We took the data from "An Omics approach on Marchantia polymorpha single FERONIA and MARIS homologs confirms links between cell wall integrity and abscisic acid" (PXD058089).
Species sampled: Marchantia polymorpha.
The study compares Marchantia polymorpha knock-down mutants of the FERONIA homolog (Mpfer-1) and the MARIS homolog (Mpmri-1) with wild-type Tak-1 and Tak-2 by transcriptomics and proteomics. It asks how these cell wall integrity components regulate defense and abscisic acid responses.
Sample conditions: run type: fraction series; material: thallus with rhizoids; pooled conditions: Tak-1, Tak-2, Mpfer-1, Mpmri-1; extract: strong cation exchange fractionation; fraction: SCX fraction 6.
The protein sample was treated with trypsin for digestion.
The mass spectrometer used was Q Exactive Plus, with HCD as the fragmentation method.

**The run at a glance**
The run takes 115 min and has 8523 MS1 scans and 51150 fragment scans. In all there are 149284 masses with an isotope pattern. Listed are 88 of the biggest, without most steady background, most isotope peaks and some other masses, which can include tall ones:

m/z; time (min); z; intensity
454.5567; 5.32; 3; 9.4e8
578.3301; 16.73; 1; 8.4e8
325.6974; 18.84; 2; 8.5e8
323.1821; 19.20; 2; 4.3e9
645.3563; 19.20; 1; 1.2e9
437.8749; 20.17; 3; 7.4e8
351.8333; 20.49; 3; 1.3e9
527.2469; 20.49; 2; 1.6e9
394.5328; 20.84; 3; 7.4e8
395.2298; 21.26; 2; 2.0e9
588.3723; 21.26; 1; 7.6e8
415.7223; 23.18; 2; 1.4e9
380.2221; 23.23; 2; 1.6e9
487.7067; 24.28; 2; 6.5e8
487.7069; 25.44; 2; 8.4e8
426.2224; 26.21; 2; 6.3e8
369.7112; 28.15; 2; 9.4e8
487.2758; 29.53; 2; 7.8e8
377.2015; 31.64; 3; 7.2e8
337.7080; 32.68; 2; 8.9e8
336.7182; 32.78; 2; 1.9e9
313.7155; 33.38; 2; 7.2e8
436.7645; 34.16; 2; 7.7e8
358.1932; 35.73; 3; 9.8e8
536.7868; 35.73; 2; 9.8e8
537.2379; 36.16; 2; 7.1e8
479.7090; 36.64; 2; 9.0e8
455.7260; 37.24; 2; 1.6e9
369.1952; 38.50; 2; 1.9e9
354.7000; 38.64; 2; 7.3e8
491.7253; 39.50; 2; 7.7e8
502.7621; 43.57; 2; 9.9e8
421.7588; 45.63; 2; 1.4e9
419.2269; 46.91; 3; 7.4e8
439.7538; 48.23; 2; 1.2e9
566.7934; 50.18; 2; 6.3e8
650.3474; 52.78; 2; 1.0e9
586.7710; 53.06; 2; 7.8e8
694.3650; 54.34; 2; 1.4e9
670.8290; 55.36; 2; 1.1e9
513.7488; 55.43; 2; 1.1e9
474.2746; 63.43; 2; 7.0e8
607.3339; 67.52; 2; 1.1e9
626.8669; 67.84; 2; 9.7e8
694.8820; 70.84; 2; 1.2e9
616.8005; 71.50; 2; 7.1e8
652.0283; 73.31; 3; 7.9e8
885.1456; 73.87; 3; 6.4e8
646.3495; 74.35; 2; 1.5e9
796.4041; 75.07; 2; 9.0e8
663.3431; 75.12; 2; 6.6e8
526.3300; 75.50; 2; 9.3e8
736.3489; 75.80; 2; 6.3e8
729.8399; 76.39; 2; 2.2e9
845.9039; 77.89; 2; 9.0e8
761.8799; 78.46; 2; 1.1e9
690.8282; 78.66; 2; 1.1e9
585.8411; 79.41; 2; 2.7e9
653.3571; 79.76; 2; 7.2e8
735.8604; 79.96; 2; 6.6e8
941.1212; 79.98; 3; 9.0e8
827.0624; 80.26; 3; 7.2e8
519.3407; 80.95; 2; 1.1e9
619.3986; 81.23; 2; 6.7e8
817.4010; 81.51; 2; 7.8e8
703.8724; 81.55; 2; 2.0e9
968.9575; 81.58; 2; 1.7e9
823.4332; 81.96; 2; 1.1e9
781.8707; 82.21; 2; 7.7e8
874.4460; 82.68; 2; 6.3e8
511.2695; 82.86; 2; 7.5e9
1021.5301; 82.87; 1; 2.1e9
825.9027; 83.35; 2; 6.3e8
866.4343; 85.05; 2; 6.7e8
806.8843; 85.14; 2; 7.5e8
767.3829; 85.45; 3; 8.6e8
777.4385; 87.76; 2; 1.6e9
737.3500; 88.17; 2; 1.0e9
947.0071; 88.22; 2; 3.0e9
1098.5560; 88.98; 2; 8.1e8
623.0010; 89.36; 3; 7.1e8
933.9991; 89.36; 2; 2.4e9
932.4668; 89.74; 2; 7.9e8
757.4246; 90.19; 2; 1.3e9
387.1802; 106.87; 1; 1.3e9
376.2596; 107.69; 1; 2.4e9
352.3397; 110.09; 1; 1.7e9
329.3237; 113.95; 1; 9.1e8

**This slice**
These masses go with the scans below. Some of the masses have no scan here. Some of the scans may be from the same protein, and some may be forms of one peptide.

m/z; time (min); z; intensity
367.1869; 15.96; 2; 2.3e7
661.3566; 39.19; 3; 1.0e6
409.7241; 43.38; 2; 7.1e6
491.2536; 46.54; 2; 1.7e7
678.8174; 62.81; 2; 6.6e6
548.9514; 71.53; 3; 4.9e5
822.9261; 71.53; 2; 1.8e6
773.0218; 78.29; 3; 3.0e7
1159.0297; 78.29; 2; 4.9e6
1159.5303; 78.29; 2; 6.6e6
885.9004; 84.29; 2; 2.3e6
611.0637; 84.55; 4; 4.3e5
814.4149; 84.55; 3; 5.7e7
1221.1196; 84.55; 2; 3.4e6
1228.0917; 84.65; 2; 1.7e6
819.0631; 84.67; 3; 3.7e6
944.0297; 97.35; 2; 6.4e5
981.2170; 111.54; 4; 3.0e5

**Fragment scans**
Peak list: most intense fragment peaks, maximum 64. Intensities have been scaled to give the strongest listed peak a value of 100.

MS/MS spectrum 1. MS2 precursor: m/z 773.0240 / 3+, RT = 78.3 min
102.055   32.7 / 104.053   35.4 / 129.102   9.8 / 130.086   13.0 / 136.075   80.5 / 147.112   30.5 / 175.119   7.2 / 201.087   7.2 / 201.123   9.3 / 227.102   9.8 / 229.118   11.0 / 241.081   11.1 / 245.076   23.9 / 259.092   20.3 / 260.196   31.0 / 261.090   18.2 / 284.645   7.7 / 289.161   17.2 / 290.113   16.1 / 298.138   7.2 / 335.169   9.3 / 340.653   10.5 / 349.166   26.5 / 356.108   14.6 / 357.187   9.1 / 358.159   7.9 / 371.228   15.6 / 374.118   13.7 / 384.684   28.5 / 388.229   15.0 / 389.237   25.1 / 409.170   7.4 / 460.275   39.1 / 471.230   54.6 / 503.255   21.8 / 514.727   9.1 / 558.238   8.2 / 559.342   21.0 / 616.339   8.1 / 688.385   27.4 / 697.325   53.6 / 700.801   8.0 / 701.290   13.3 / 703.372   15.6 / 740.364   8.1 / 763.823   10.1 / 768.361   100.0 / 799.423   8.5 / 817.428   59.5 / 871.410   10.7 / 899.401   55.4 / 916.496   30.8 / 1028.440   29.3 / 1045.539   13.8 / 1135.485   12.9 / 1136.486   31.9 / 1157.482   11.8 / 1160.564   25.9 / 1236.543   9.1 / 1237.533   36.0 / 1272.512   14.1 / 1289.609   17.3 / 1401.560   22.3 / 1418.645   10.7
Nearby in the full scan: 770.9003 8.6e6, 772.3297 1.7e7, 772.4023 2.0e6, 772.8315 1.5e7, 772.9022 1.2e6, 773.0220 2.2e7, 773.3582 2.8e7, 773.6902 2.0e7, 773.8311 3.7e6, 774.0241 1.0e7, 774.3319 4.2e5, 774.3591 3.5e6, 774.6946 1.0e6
Annotated peaks:
ion	m/z
y1 +K	147.112
y2 +I	260.196
y3 +E	389.237
y4 +A	460.275
y5 +V	559.342
y6 +E	688.385
y7 +E	817.428
y8 +V	916.496
y9 +E	1045.539
y10 +D	1160.564
y11 +E	1289.609
y12 +E	1418.645
b3 +RAE	357.187
b4 +N	471.230
b5++ +P	284.645
b6 +E	697.325
b6++	349.166
b7 +A	768.361
b7++	384.684
b8 +M	899.401
b9 +E	1028.440
b9++	514.727
b10 +E	1157.482
b11 +D	1272.512
b12 +E	1401.560
y1-H2O	129.102
y1-NH3	130.086
y3-H2O	371.228
y7-H2O	799.423
b6-NH3++	340.653
a7	740.364
a8	871.410
int(AE)	201.087
int(EV-CO)	201.123
int(PE)	227.102
int(EV)	229.118
int(EE-H2O)	241.081
int(ED)	245.076
int(EE)	259.092
int(ME)	261.090
int(PEA)	298.138
int(EED-H2O)	356.108
int(EVE)	358.159
int(EED)	374.118
Imm-E	102.055
Imm-M	104.053
Proposed peptide: RAENPEAMEEDEVEEVAEIK, probability 99%
Source protein: a variant or close relative of Uncharacterized protein (AXG93_1200s1510, A0A176WJS4)

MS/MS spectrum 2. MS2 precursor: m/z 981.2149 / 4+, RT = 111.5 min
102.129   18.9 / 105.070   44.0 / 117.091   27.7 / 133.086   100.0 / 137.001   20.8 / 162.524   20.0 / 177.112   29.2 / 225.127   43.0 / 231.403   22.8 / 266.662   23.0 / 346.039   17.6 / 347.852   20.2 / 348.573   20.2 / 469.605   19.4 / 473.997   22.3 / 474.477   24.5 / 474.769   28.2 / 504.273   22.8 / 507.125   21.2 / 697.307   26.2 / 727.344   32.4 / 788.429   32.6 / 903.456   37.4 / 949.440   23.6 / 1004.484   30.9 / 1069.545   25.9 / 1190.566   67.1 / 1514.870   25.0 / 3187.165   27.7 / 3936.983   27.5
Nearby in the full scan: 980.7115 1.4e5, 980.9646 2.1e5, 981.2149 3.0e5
Annotated peaks: -
Proposed peptide: no peptide assigned

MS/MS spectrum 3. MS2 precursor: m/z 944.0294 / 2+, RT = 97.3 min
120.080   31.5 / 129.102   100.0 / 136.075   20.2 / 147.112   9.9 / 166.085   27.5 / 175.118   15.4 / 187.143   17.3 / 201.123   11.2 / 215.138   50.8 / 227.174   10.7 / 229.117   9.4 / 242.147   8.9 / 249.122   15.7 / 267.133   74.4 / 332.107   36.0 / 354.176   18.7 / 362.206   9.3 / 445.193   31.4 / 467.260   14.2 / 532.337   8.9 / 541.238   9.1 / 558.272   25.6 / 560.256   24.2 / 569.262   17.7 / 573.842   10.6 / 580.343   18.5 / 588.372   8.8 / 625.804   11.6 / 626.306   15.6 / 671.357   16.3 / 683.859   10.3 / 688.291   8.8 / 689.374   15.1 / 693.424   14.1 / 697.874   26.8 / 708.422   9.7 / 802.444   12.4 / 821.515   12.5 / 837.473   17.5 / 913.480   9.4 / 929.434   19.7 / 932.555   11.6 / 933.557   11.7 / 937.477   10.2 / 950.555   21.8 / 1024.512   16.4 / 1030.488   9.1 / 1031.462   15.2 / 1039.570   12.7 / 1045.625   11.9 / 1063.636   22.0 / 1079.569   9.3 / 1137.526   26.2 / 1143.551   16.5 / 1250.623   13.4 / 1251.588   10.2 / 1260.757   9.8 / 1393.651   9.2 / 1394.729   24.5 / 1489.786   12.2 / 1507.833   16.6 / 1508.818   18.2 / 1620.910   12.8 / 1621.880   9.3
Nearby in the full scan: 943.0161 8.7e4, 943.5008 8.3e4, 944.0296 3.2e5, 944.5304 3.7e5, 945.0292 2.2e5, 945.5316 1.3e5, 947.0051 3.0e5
Annotated peaks:
ion	m/z
y1 +F	166.085
y2 +T	267.133
y8	937.477
b7	837.473
b8 +L	950.555
b9 +L	1063.636
b9++	532.337
b12 +TDD	1394.729
b12++	697.874
b13 +L	1507.833
b14 +L	1620.910
y2-H2O	249.122
y3-H2O	362.206
b8-H2O	932.555
b9-H2O	1045.625
b10-H2O++	573.842
b12-NH3++	689.374
b13-H2O	1489.786
b14-NH3++	802.444
a2	215.138
int(TDD)	332.107
int(PQQ)	354.176
int(LTDD)	445.193
int(PQQI)	467.260
int(PQQIL)	580.343
int(PQQILL)	693.424
Imm-F	120.080
b8-H2O isotope	933.557
Proposed peptide: ELKPQQILLTDDLLTF, probability 90%
Source protein: non-specific serine/threonine protein kinase (Mp_1g27720, A0AAF6AUY6)

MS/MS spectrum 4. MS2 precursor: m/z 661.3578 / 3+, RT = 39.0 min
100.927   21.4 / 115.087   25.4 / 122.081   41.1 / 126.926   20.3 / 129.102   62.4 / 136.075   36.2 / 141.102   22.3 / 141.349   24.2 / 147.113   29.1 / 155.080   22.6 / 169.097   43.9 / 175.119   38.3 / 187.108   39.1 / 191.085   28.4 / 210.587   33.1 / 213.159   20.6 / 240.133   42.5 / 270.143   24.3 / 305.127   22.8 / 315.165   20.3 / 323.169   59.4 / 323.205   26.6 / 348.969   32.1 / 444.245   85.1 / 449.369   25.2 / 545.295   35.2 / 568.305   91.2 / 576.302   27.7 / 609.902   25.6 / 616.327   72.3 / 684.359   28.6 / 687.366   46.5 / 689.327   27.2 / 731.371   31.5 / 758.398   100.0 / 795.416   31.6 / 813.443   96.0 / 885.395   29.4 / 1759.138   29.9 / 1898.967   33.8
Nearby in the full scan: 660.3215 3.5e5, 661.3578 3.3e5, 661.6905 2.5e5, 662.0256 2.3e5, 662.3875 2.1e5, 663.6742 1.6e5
Annotated peaks:
ion	m/z
y1 +K	147.113
y4 +PAE	444.245
y5 +T	545.295
y6 +A	616.327
y7 +A	687.366
y8 +A	758.398
b9	813.443
y1-H2O	129.102
y13-H2O++	576.302
b13-H2O++	568.305
int(APA)	240.133
int(PAT)	270.143
int(AATA)	315.165
Proposed peptide: KAPATATATPAATAAAATPAEK, probability 90%
Source protein: Uncharacterized protein (AXG93_1976s1310, A0A176VG87)

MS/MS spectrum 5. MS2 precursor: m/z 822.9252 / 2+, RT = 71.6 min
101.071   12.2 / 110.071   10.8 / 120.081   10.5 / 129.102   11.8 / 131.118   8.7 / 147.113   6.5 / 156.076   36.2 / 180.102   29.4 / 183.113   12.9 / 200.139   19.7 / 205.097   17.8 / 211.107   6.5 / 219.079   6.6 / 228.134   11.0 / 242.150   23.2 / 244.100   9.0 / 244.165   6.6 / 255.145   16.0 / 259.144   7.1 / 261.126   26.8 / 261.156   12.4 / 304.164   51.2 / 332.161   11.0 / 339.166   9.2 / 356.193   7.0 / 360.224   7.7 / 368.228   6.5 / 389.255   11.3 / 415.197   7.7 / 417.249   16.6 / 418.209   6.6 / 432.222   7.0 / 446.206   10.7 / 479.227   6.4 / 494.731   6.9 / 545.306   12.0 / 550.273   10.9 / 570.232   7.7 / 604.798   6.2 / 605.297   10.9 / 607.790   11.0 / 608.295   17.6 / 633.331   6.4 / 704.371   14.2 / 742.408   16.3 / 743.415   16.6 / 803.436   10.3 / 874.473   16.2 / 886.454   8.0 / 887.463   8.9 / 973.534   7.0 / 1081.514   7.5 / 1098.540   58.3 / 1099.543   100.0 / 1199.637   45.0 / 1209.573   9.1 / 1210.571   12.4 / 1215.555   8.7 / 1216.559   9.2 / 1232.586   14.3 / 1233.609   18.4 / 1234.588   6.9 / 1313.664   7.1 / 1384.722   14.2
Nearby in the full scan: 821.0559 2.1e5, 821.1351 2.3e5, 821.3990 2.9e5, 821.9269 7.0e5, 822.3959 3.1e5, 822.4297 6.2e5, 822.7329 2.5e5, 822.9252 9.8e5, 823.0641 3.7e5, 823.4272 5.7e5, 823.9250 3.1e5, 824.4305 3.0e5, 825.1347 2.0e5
Annotated peaks:
ion	m/z
y1 +K	147.113
y2 +P	244.165
y5 +FQN	633.331
y6 +A	704.371
y7 +V	803.436
y8 +A	874.473
y9 +V	973.534
y11 +PE	1199.637
y12 +N	1313.664
y13 +A	1384.722
b2 +IM[Oxidation]	261.126
b3 +A	332.161
b4 +N	446.206
y1-H2O	129.102
a3	304.164
a4	418.209
int(AVA)	242.150
Imm-Q	101.071
Imm-F	120.081
Proposed peptide: IM[Oxidation]ANPEVAVAFQNPK, probability 99%
Source protein: Protein TIC 40, chloroplastic (Mp_3g00830, A0AAF6AW14)

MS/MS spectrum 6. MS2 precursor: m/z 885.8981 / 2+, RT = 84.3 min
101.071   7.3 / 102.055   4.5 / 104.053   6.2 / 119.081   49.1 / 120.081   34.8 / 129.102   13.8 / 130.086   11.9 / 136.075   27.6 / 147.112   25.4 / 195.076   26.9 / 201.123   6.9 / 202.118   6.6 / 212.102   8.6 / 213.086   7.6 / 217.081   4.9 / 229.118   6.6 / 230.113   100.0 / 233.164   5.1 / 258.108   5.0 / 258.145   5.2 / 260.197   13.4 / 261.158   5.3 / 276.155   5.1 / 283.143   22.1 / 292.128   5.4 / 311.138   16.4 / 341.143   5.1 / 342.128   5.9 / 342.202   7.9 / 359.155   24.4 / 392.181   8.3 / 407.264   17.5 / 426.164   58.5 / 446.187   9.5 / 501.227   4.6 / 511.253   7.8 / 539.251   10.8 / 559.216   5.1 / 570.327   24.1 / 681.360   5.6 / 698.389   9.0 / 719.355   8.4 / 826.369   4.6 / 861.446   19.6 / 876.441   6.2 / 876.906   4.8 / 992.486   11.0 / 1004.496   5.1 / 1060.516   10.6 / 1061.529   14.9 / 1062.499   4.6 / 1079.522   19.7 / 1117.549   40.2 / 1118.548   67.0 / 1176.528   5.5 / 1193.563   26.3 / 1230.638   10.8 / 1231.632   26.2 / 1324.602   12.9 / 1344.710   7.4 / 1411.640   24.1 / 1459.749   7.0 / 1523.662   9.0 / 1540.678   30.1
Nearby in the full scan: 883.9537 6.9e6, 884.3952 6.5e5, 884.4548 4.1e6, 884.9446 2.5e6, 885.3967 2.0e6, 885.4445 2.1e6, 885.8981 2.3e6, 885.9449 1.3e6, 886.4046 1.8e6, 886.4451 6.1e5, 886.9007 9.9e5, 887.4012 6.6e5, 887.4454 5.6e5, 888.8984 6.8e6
Annotated peaks:
ion	m/z
y1 +K	147.112
y2 +I	260.197
y3 +F	407.264
y4 +Y	570.327
y5 +Q	698.389
y6 +Y	861.446
y7 +M	992.486
y8 +S	1079.522
y9 +N	1193.563
y10 +M	1324.602
y11 +S	1411.640
y12 +E	1540.678
b2 +TQ	230.113
b3 +E	359.155
b4 +S	446.187
y1-H2O	129.102
y1-NH3	130.086
y5-NH3	681.360
y8-NH3	1062.499
y9-NH3	1176.528
y12-NH3	1523.662
b2-H2O	212.102
b2-NH3	213.086
b3-H2O	341.143
b3-NH3	342.128
b5-H2O	559.216
a2	202.118
int(ES)	217.081
int(FI-CO)	233.164
int(QE)	258.108
int(FI)	261.158
int(YF-CO)	283.143
int(YQ)	292.128
int(YF)	311.138
Imm-Q	101.071
Imm-E	102.055
Imm-M	104.053
Imm-F	120.081
Imm-Y	136.075
Proposed peptide: TQESMNSMYQYFIK as its M+1 isotope, probability 99%
Source protein: Endoplasmic reticulum vesicle transporter C-terminal domain-containing protein (AXG93_2018s1530, A0A176WFT5)

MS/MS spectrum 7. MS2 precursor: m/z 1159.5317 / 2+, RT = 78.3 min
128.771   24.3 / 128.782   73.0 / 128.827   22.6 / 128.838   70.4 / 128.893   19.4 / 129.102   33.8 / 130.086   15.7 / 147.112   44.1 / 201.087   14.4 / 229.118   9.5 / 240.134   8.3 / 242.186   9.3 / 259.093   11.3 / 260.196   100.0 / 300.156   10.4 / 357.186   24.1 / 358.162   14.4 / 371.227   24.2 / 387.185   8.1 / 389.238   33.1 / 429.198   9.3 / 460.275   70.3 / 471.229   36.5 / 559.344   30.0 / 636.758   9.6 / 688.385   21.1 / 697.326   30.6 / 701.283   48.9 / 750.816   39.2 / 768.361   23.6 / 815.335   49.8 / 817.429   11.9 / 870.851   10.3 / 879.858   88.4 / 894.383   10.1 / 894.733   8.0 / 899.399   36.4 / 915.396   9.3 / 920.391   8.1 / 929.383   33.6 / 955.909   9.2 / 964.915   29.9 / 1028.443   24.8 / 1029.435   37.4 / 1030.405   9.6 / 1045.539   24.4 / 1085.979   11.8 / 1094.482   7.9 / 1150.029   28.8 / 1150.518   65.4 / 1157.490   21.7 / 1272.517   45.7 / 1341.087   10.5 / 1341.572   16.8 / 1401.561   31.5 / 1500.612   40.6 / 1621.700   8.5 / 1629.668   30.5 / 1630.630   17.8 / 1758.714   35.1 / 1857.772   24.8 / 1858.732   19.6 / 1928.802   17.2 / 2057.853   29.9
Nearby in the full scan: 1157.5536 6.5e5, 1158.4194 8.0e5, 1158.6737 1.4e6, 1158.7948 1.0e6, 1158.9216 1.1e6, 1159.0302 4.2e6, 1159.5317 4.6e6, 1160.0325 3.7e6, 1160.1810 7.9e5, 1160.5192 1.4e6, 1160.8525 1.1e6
Annotated peaks:
ion	m/z
y1 +K	147.112
y2 +I	260.196
y3 +E	389.238
y4 +A	460.275
y5 +V	559.344
y6 +E	688.385
y7 +E	817.429
y9 +EV	1045.539
b3 +RAE	357.186
b4 +N	471.229
b6 +PE	697.326
b7 +A	768.361
b8 +M	899.399
b9 +E	1028.443
b10 +E	1157.490
b11 +D	1272.517
b11++	636.758
b12 +E	1401.561
b12++	701.283
b13 +V	1500.612
b13++	750.816
b14 +E	1629.668
b14++	815.335
b15 +E	1758.714
b15++	879.858
b16 +V	1857.772
b16++	929.383
b17 +A	1928.802
b17++	964.915
b18 +E	2057.853
b18++	1029.435
b19++ +I	1085.979
y1-H2O	129.102
y1-NH3	130.086
y2-H2O	242.186
y3-H2O	371.227
y16-NH3++	915.396
b15-H2O++	870.851
b16-H2O++	920.391
b17-H2O++	955.909
p-H2O++	1150.029
p-NH3++	1150.518
int(AE)	201.087
int(EV)	229.118
int(EE)	259.093
int(EVA)	300.156
int(EVE)	358.162
int(EEVA)	429.198
Proposed peptide: RAENPEAMEEDEVEEVAEIK as its M+1 isotope, probability 99%
Source protein: a variant or close relative of Uncharacterized protein (AXG93_1200s1510, A0A176WJS4)

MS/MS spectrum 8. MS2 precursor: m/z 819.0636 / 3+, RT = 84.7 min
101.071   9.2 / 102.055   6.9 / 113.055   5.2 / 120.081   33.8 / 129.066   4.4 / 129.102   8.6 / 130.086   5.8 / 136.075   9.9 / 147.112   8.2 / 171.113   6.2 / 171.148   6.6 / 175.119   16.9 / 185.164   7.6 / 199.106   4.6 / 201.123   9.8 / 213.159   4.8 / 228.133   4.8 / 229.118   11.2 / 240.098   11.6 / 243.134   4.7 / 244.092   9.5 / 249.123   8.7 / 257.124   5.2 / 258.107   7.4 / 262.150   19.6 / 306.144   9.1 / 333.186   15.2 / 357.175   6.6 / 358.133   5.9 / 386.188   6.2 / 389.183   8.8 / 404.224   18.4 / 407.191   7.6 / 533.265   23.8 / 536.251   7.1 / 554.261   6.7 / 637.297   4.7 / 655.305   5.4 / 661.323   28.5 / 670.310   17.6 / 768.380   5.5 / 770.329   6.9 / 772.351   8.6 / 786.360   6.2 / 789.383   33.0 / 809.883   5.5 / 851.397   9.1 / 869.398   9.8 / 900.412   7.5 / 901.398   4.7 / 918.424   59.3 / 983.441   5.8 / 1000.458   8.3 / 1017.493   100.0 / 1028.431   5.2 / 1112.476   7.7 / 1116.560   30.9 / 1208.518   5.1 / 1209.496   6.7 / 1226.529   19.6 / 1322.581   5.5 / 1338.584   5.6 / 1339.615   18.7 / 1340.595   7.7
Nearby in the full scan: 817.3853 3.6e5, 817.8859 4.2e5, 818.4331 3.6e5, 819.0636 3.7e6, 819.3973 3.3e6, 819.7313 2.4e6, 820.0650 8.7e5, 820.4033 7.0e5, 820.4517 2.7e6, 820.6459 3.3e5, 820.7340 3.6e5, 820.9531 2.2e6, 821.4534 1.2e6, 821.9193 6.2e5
Annotated peaks:
ion	m/z
y1 +R	175.119
y2 +S	262.150
y3 +A	333.186
y4 +A	404.224
y5 +E	533.265
y6 +Q	661.323
y7 +Q	789.383
y8 +E	918.424
y9 +V	1017.493
y10 +V	1116.560
b3 +TGF	306.144
b4 +T	407.191
b5 +F	554.261
b6 +T	655.305
b7 +D	770.329
b8 +V	869.398
b9 +N	983.441
b10 +E	1112.476
b11 +N	1226.529
b12 +L	1339.615
y7-NH3	772.351
y7-H2O++	386.188
y8-H2O	900.412
y8-NH3	901.398
y9-NH3	1000.458
b4-H2O	389.183
b5-H2O	536.251
b6-H2O	637.297
b8-H2O	851.397
b11-H2O	1208.518
b11-NH3	1209.496
b12-NH3	1322.581
int(LV-CO)	185.164
int(VE-CO)	201.123
int(LV)	213.159
int(NL)	228.133
int(VE)	229.118
int(EQ-H2O)	240.098
int(NE)	244.092
int(FT)	249.123
int(QQ)	257.124
int(EQ)	258.107
int(ENL)	357.175
int(NEN)	358.133
Imm-Q	101.071
Imm-E	102.055
Imm-F	120.081
Proposed peptide: TGFTFTDVNENLVVEQQEAASR, probability 99%
Source protein: Protein TIC 40, chloroplastic (Mp_3g00830, A0AAF6AW14)

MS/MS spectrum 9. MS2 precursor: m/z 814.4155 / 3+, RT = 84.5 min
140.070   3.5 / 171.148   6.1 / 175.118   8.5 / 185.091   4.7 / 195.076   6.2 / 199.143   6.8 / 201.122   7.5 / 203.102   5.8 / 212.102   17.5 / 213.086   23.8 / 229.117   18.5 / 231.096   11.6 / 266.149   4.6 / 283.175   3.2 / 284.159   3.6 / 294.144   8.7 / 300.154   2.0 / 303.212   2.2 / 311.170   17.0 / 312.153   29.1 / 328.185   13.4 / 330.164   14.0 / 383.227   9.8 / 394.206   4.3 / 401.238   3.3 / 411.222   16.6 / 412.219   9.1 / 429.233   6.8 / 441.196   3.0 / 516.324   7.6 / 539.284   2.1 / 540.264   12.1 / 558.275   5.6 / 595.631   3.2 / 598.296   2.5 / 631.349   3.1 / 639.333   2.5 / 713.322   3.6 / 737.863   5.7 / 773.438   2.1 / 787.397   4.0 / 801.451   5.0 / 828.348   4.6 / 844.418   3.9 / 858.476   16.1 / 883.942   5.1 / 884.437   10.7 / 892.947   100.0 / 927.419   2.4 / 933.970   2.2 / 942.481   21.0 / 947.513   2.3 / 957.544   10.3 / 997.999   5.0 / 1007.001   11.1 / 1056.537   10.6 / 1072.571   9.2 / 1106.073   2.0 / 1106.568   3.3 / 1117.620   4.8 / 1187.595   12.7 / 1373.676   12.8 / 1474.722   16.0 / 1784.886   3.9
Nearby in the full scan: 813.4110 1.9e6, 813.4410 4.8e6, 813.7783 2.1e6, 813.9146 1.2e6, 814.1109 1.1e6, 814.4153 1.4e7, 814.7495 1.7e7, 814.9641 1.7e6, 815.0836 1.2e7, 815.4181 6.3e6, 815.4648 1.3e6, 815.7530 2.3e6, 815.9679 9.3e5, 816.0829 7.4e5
Annotated peaks:
ion	m/z
y1 +R	175.118
y2 +K	303.212
y4 +NV	516.324
y5 +D	631.349
y7 +GL	801.451
y8 +G	858.476
y9 +V	957.544
y10 +D	1072.571
y11 +D	1187.595
y12 +W	1373.676
y13 +T	1474.722
y13++	737.863
y14++ +V	787.397
y15++ +N	844.418
y16 +P	1784.886
y16++	892.947
y17++ +V	942.481
y18++ +E	1007.001
y19++ +V	1056.537
y20++ +V	1106.073
b2 +ET	231.096
b3 +V	330.164
b4 +V	429.233
b5 +E	558.275
y16-H2O++	883.942
y16-NH3++	884.437
y17-NH3++	933.970
y18-H2O++	997.999
b2-H2O	213.086
b3-H2O	312.153
b4-H2O	411.222
b5-H2O	540.264
b6-H2O	639.333
a2	203.102
a4	401.238
int(VV-CO)	171.148
int(VV)	199.143
int(TV)	201.122
int(PN)	212.102
int(VE)	229.117
int(VPN)	311.170
int(VVE)	328.185
int(PNVT)	412.219
int(PNVTW)	598.296
int(PNVTWD)	713.322
y20++ isotope	1106.568
Proposed peptide: ETVVEVPNVTWDDVGGLDNVKR, probability 99%
Source protein: a variant or close relative of Uncharacterized protein (AXG93_1200s1510, A0A176WJS4)

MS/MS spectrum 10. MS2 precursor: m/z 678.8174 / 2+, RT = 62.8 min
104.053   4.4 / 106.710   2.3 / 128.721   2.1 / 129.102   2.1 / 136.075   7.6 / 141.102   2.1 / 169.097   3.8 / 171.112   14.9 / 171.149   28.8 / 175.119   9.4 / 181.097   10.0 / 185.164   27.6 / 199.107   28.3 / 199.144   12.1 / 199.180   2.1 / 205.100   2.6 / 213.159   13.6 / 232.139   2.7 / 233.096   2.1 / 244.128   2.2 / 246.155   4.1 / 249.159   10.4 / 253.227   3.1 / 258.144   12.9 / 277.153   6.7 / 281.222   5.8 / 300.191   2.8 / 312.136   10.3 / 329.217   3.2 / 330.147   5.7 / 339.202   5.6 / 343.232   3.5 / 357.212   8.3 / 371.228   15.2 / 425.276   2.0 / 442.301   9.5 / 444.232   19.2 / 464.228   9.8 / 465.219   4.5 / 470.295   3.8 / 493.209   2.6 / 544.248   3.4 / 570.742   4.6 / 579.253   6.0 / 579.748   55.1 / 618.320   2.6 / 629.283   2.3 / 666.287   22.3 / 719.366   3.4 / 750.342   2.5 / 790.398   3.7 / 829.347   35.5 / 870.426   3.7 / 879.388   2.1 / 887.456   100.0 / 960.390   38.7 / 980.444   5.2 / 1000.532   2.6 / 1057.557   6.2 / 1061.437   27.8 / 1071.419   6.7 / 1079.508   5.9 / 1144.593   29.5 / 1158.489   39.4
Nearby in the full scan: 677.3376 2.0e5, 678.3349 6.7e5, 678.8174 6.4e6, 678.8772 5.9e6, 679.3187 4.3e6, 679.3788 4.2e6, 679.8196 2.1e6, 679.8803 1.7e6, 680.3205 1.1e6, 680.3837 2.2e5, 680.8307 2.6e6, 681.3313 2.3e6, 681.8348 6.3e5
Annotated peaks:
ion	m/z
y1 +R	175.119
y2 +G	232.139
y4 +MT	464.228
y5 +D	579.253
y6 +S	666.287
y7 +Y	829.347
y8 +M	960.390
y9 +T	1061.437
y10 +P	1158.489
y10++	579.748
y11++ +V	629.283
b2 +VV	199.144
y10-H2O++	570.742
a2	171.149
int(PT-CO)	171.112
int(PT-H2O)	181.097
int(PT)	199.107
int(TM-CO)	205.100
int(TM)	233.096
int(PTM-H2O)	312.136
int(PTM)	330.147
int(PTMY)	493.209
Imm-M	104.053
Imm-Y	136.075
Proposed peptide: VVPTMYSDMTGR, probability 99%
Source protein: Endoplasmic reticulum vesicle transporter C-terminal domain-containing protein (AXG93_2018s1530, A0A176WFT5)
Further peaks fit a co-eluting peptide: LVSGLPATNSIER/2 at m/z 678.88, with b2 213.159, b3 300.191, b4 357.212, b5 470.295, y5 618.320, y6 719.366, y7 790.398, y8 887.456, y10 1057.557, y11 1144.593

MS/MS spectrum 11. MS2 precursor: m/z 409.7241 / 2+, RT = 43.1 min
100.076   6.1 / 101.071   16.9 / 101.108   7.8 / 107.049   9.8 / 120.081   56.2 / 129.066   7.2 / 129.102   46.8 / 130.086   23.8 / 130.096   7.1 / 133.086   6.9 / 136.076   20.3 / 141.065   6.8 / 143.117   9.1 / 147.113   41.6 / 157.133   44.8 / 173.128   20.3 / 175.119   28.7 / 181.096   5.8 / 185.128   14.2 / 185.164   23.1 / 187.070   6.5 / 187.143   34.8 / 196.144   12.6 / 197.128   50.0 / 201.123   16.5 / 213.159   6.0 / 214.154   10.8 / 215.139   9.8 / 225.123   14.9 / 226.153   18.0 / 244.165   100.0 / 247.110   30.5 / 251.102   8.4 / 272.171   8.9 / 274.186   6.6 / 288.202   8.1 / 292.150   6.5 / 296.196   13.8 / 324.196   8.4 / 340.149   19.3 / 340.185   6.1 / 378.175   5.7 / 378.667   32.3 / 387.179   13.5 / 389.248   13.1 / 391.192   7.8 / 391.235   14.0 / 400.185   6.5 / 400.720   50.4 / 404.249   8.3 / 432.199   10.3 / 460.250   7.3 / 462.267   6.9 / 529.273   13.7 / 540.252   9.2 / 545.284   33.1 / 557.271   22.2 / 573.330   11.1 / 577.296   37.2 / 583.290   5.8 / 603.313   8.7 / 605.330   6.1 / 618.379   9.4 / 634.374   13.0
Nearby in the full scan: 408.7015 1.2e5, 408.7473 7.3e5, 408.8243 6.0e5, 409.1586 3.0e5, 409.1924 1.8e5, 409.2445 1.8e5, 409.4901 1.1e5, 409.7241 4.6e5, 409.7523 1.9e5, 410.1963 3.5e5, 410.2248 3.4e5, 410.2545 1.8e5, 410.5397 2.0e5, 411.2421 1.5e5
Annotated peaks:
ion	m/z
y1 +K	147.113
y2 +P	244.165
y3 +F	391.235
y4 +A	462.267
y5 +D	577.296
y1-H2O	129.102
y1-NH3	130.086
y2-H2O	226.153
b2-NH3	225.123
b3-NH3	340.149
b5-H2O	557.271
a1	101.071
a2	214.154
p-H2O++	400.720
Imm-K	101.108
Imm-F	120.081
Proposed peptide: QLDAFPK, probability 99%
Source protein: Endoplasmic reticulum vesicle transporter C-terminal domain-containing protein (AXG93_2018s1530, A0A176WFT5)

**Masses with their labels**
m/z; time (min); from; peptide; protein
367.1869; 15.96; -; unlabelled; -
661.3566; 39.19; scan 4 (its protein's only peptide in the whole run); KAPATATATPAATAAAATPAEK; Uncharacterized protein (A0A176VG87) (rests on one peptide)
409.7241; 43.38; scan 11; QLDAFPK; Endoplasmic reticulum vesicle transporter C-terminal domain-containing protein (A0A176WFT5)
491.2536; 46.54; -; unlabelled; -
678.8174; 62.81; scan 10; VVPTMYSDMTGR; Endoplasmic reticulum vesicle transporter C-terminal domain-containing protein (A0A176WFT5)
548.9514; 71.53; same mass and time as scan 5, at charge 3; IM[Oxidation]ANPEVAVAFQNPK; Protein TIC 40, chloroplastic (A0AAF6AW14)
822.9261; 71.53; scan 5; IM[Oxidation]ANPEVAVAFQNPK; Protein TIC 40, chloroplastic (A0AAF6AW14)
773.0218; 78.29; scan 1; RAENPEAMEEDEVEEVAEIK; a variant or close relative of Uncharacterized protein (A0A176WJS4)
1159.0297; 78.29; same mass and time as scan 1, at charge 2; RAENPEAMEEDEVEEVAEIK; a variant or close relative of Uncharacterized protein (A0A176WJS4)
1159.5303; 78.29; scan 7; RAENPEAMEEDEVEEVAEIK as its M+1 isotope; a variant or close relative of Uncharacterized protein (A0A176WJS4)
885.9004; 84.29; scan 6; TQESMNSMYQYFIK as its M+1 isotope; Endoplasmic reticulum vesicle transporter C-terminal domain-containing protein (A0A176WFT5)
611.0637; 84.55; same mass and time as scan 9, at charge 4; ETVVEVPNVTWDDVGGLDNVKR; a variant or close relative of Uncharacterized protein (A0A176WJS4)
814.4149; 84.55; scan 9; ETVVEVPNVTWDDVGGLDNVKR; a variant or close relative of Uncharacterized protein (A0A176WJS4)
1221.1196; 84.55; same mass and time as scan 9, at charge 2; ETVVEVPNVTWDDVGGLDNVKR; a variant or close relative of Uncharacterized protein (A0A176WJS4)
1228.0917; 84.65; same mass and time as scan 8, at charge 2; TGFTFTDVNENLVVEQQEAASR; Protein TIC 40, chloroplastic (A0AAF6AW14)
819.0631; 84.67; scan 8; TGFTFTDVNENLVVEQQEAASR; Protein TIC 40, chloroplastic (A0AAF6AW14)
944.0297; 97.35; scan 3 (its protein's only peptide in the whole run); ELKPQQILLTDDLLTF; non-specific serine/threonine protein kinase (A0AAF6AUY6) (rests on one peptide)
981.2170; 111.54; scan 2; unlabelled; -

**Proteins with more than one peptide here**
- Scans 1, 7 and 9: 2 peptides of Uncharacterized protein (AXG93_1200s1510, A0A176WJS4) or of its close relatives.
- Scans 5 and 8: 2 peptides of Protein TIC 40, chloroplastic (Mp_3g00830, A0AAF6AW14). These scans cover residues 236-257 and 403-417 of its 460 residues.
- Scans 6, 10 and 11: 3 peptides of Endoplasmic reticulum vesicle transporter C-terminal domain-containing protein (AXG93_2018s1530, A0A176WFT5). These scans cover residues 9-15 and 272-297 of its 386 residues.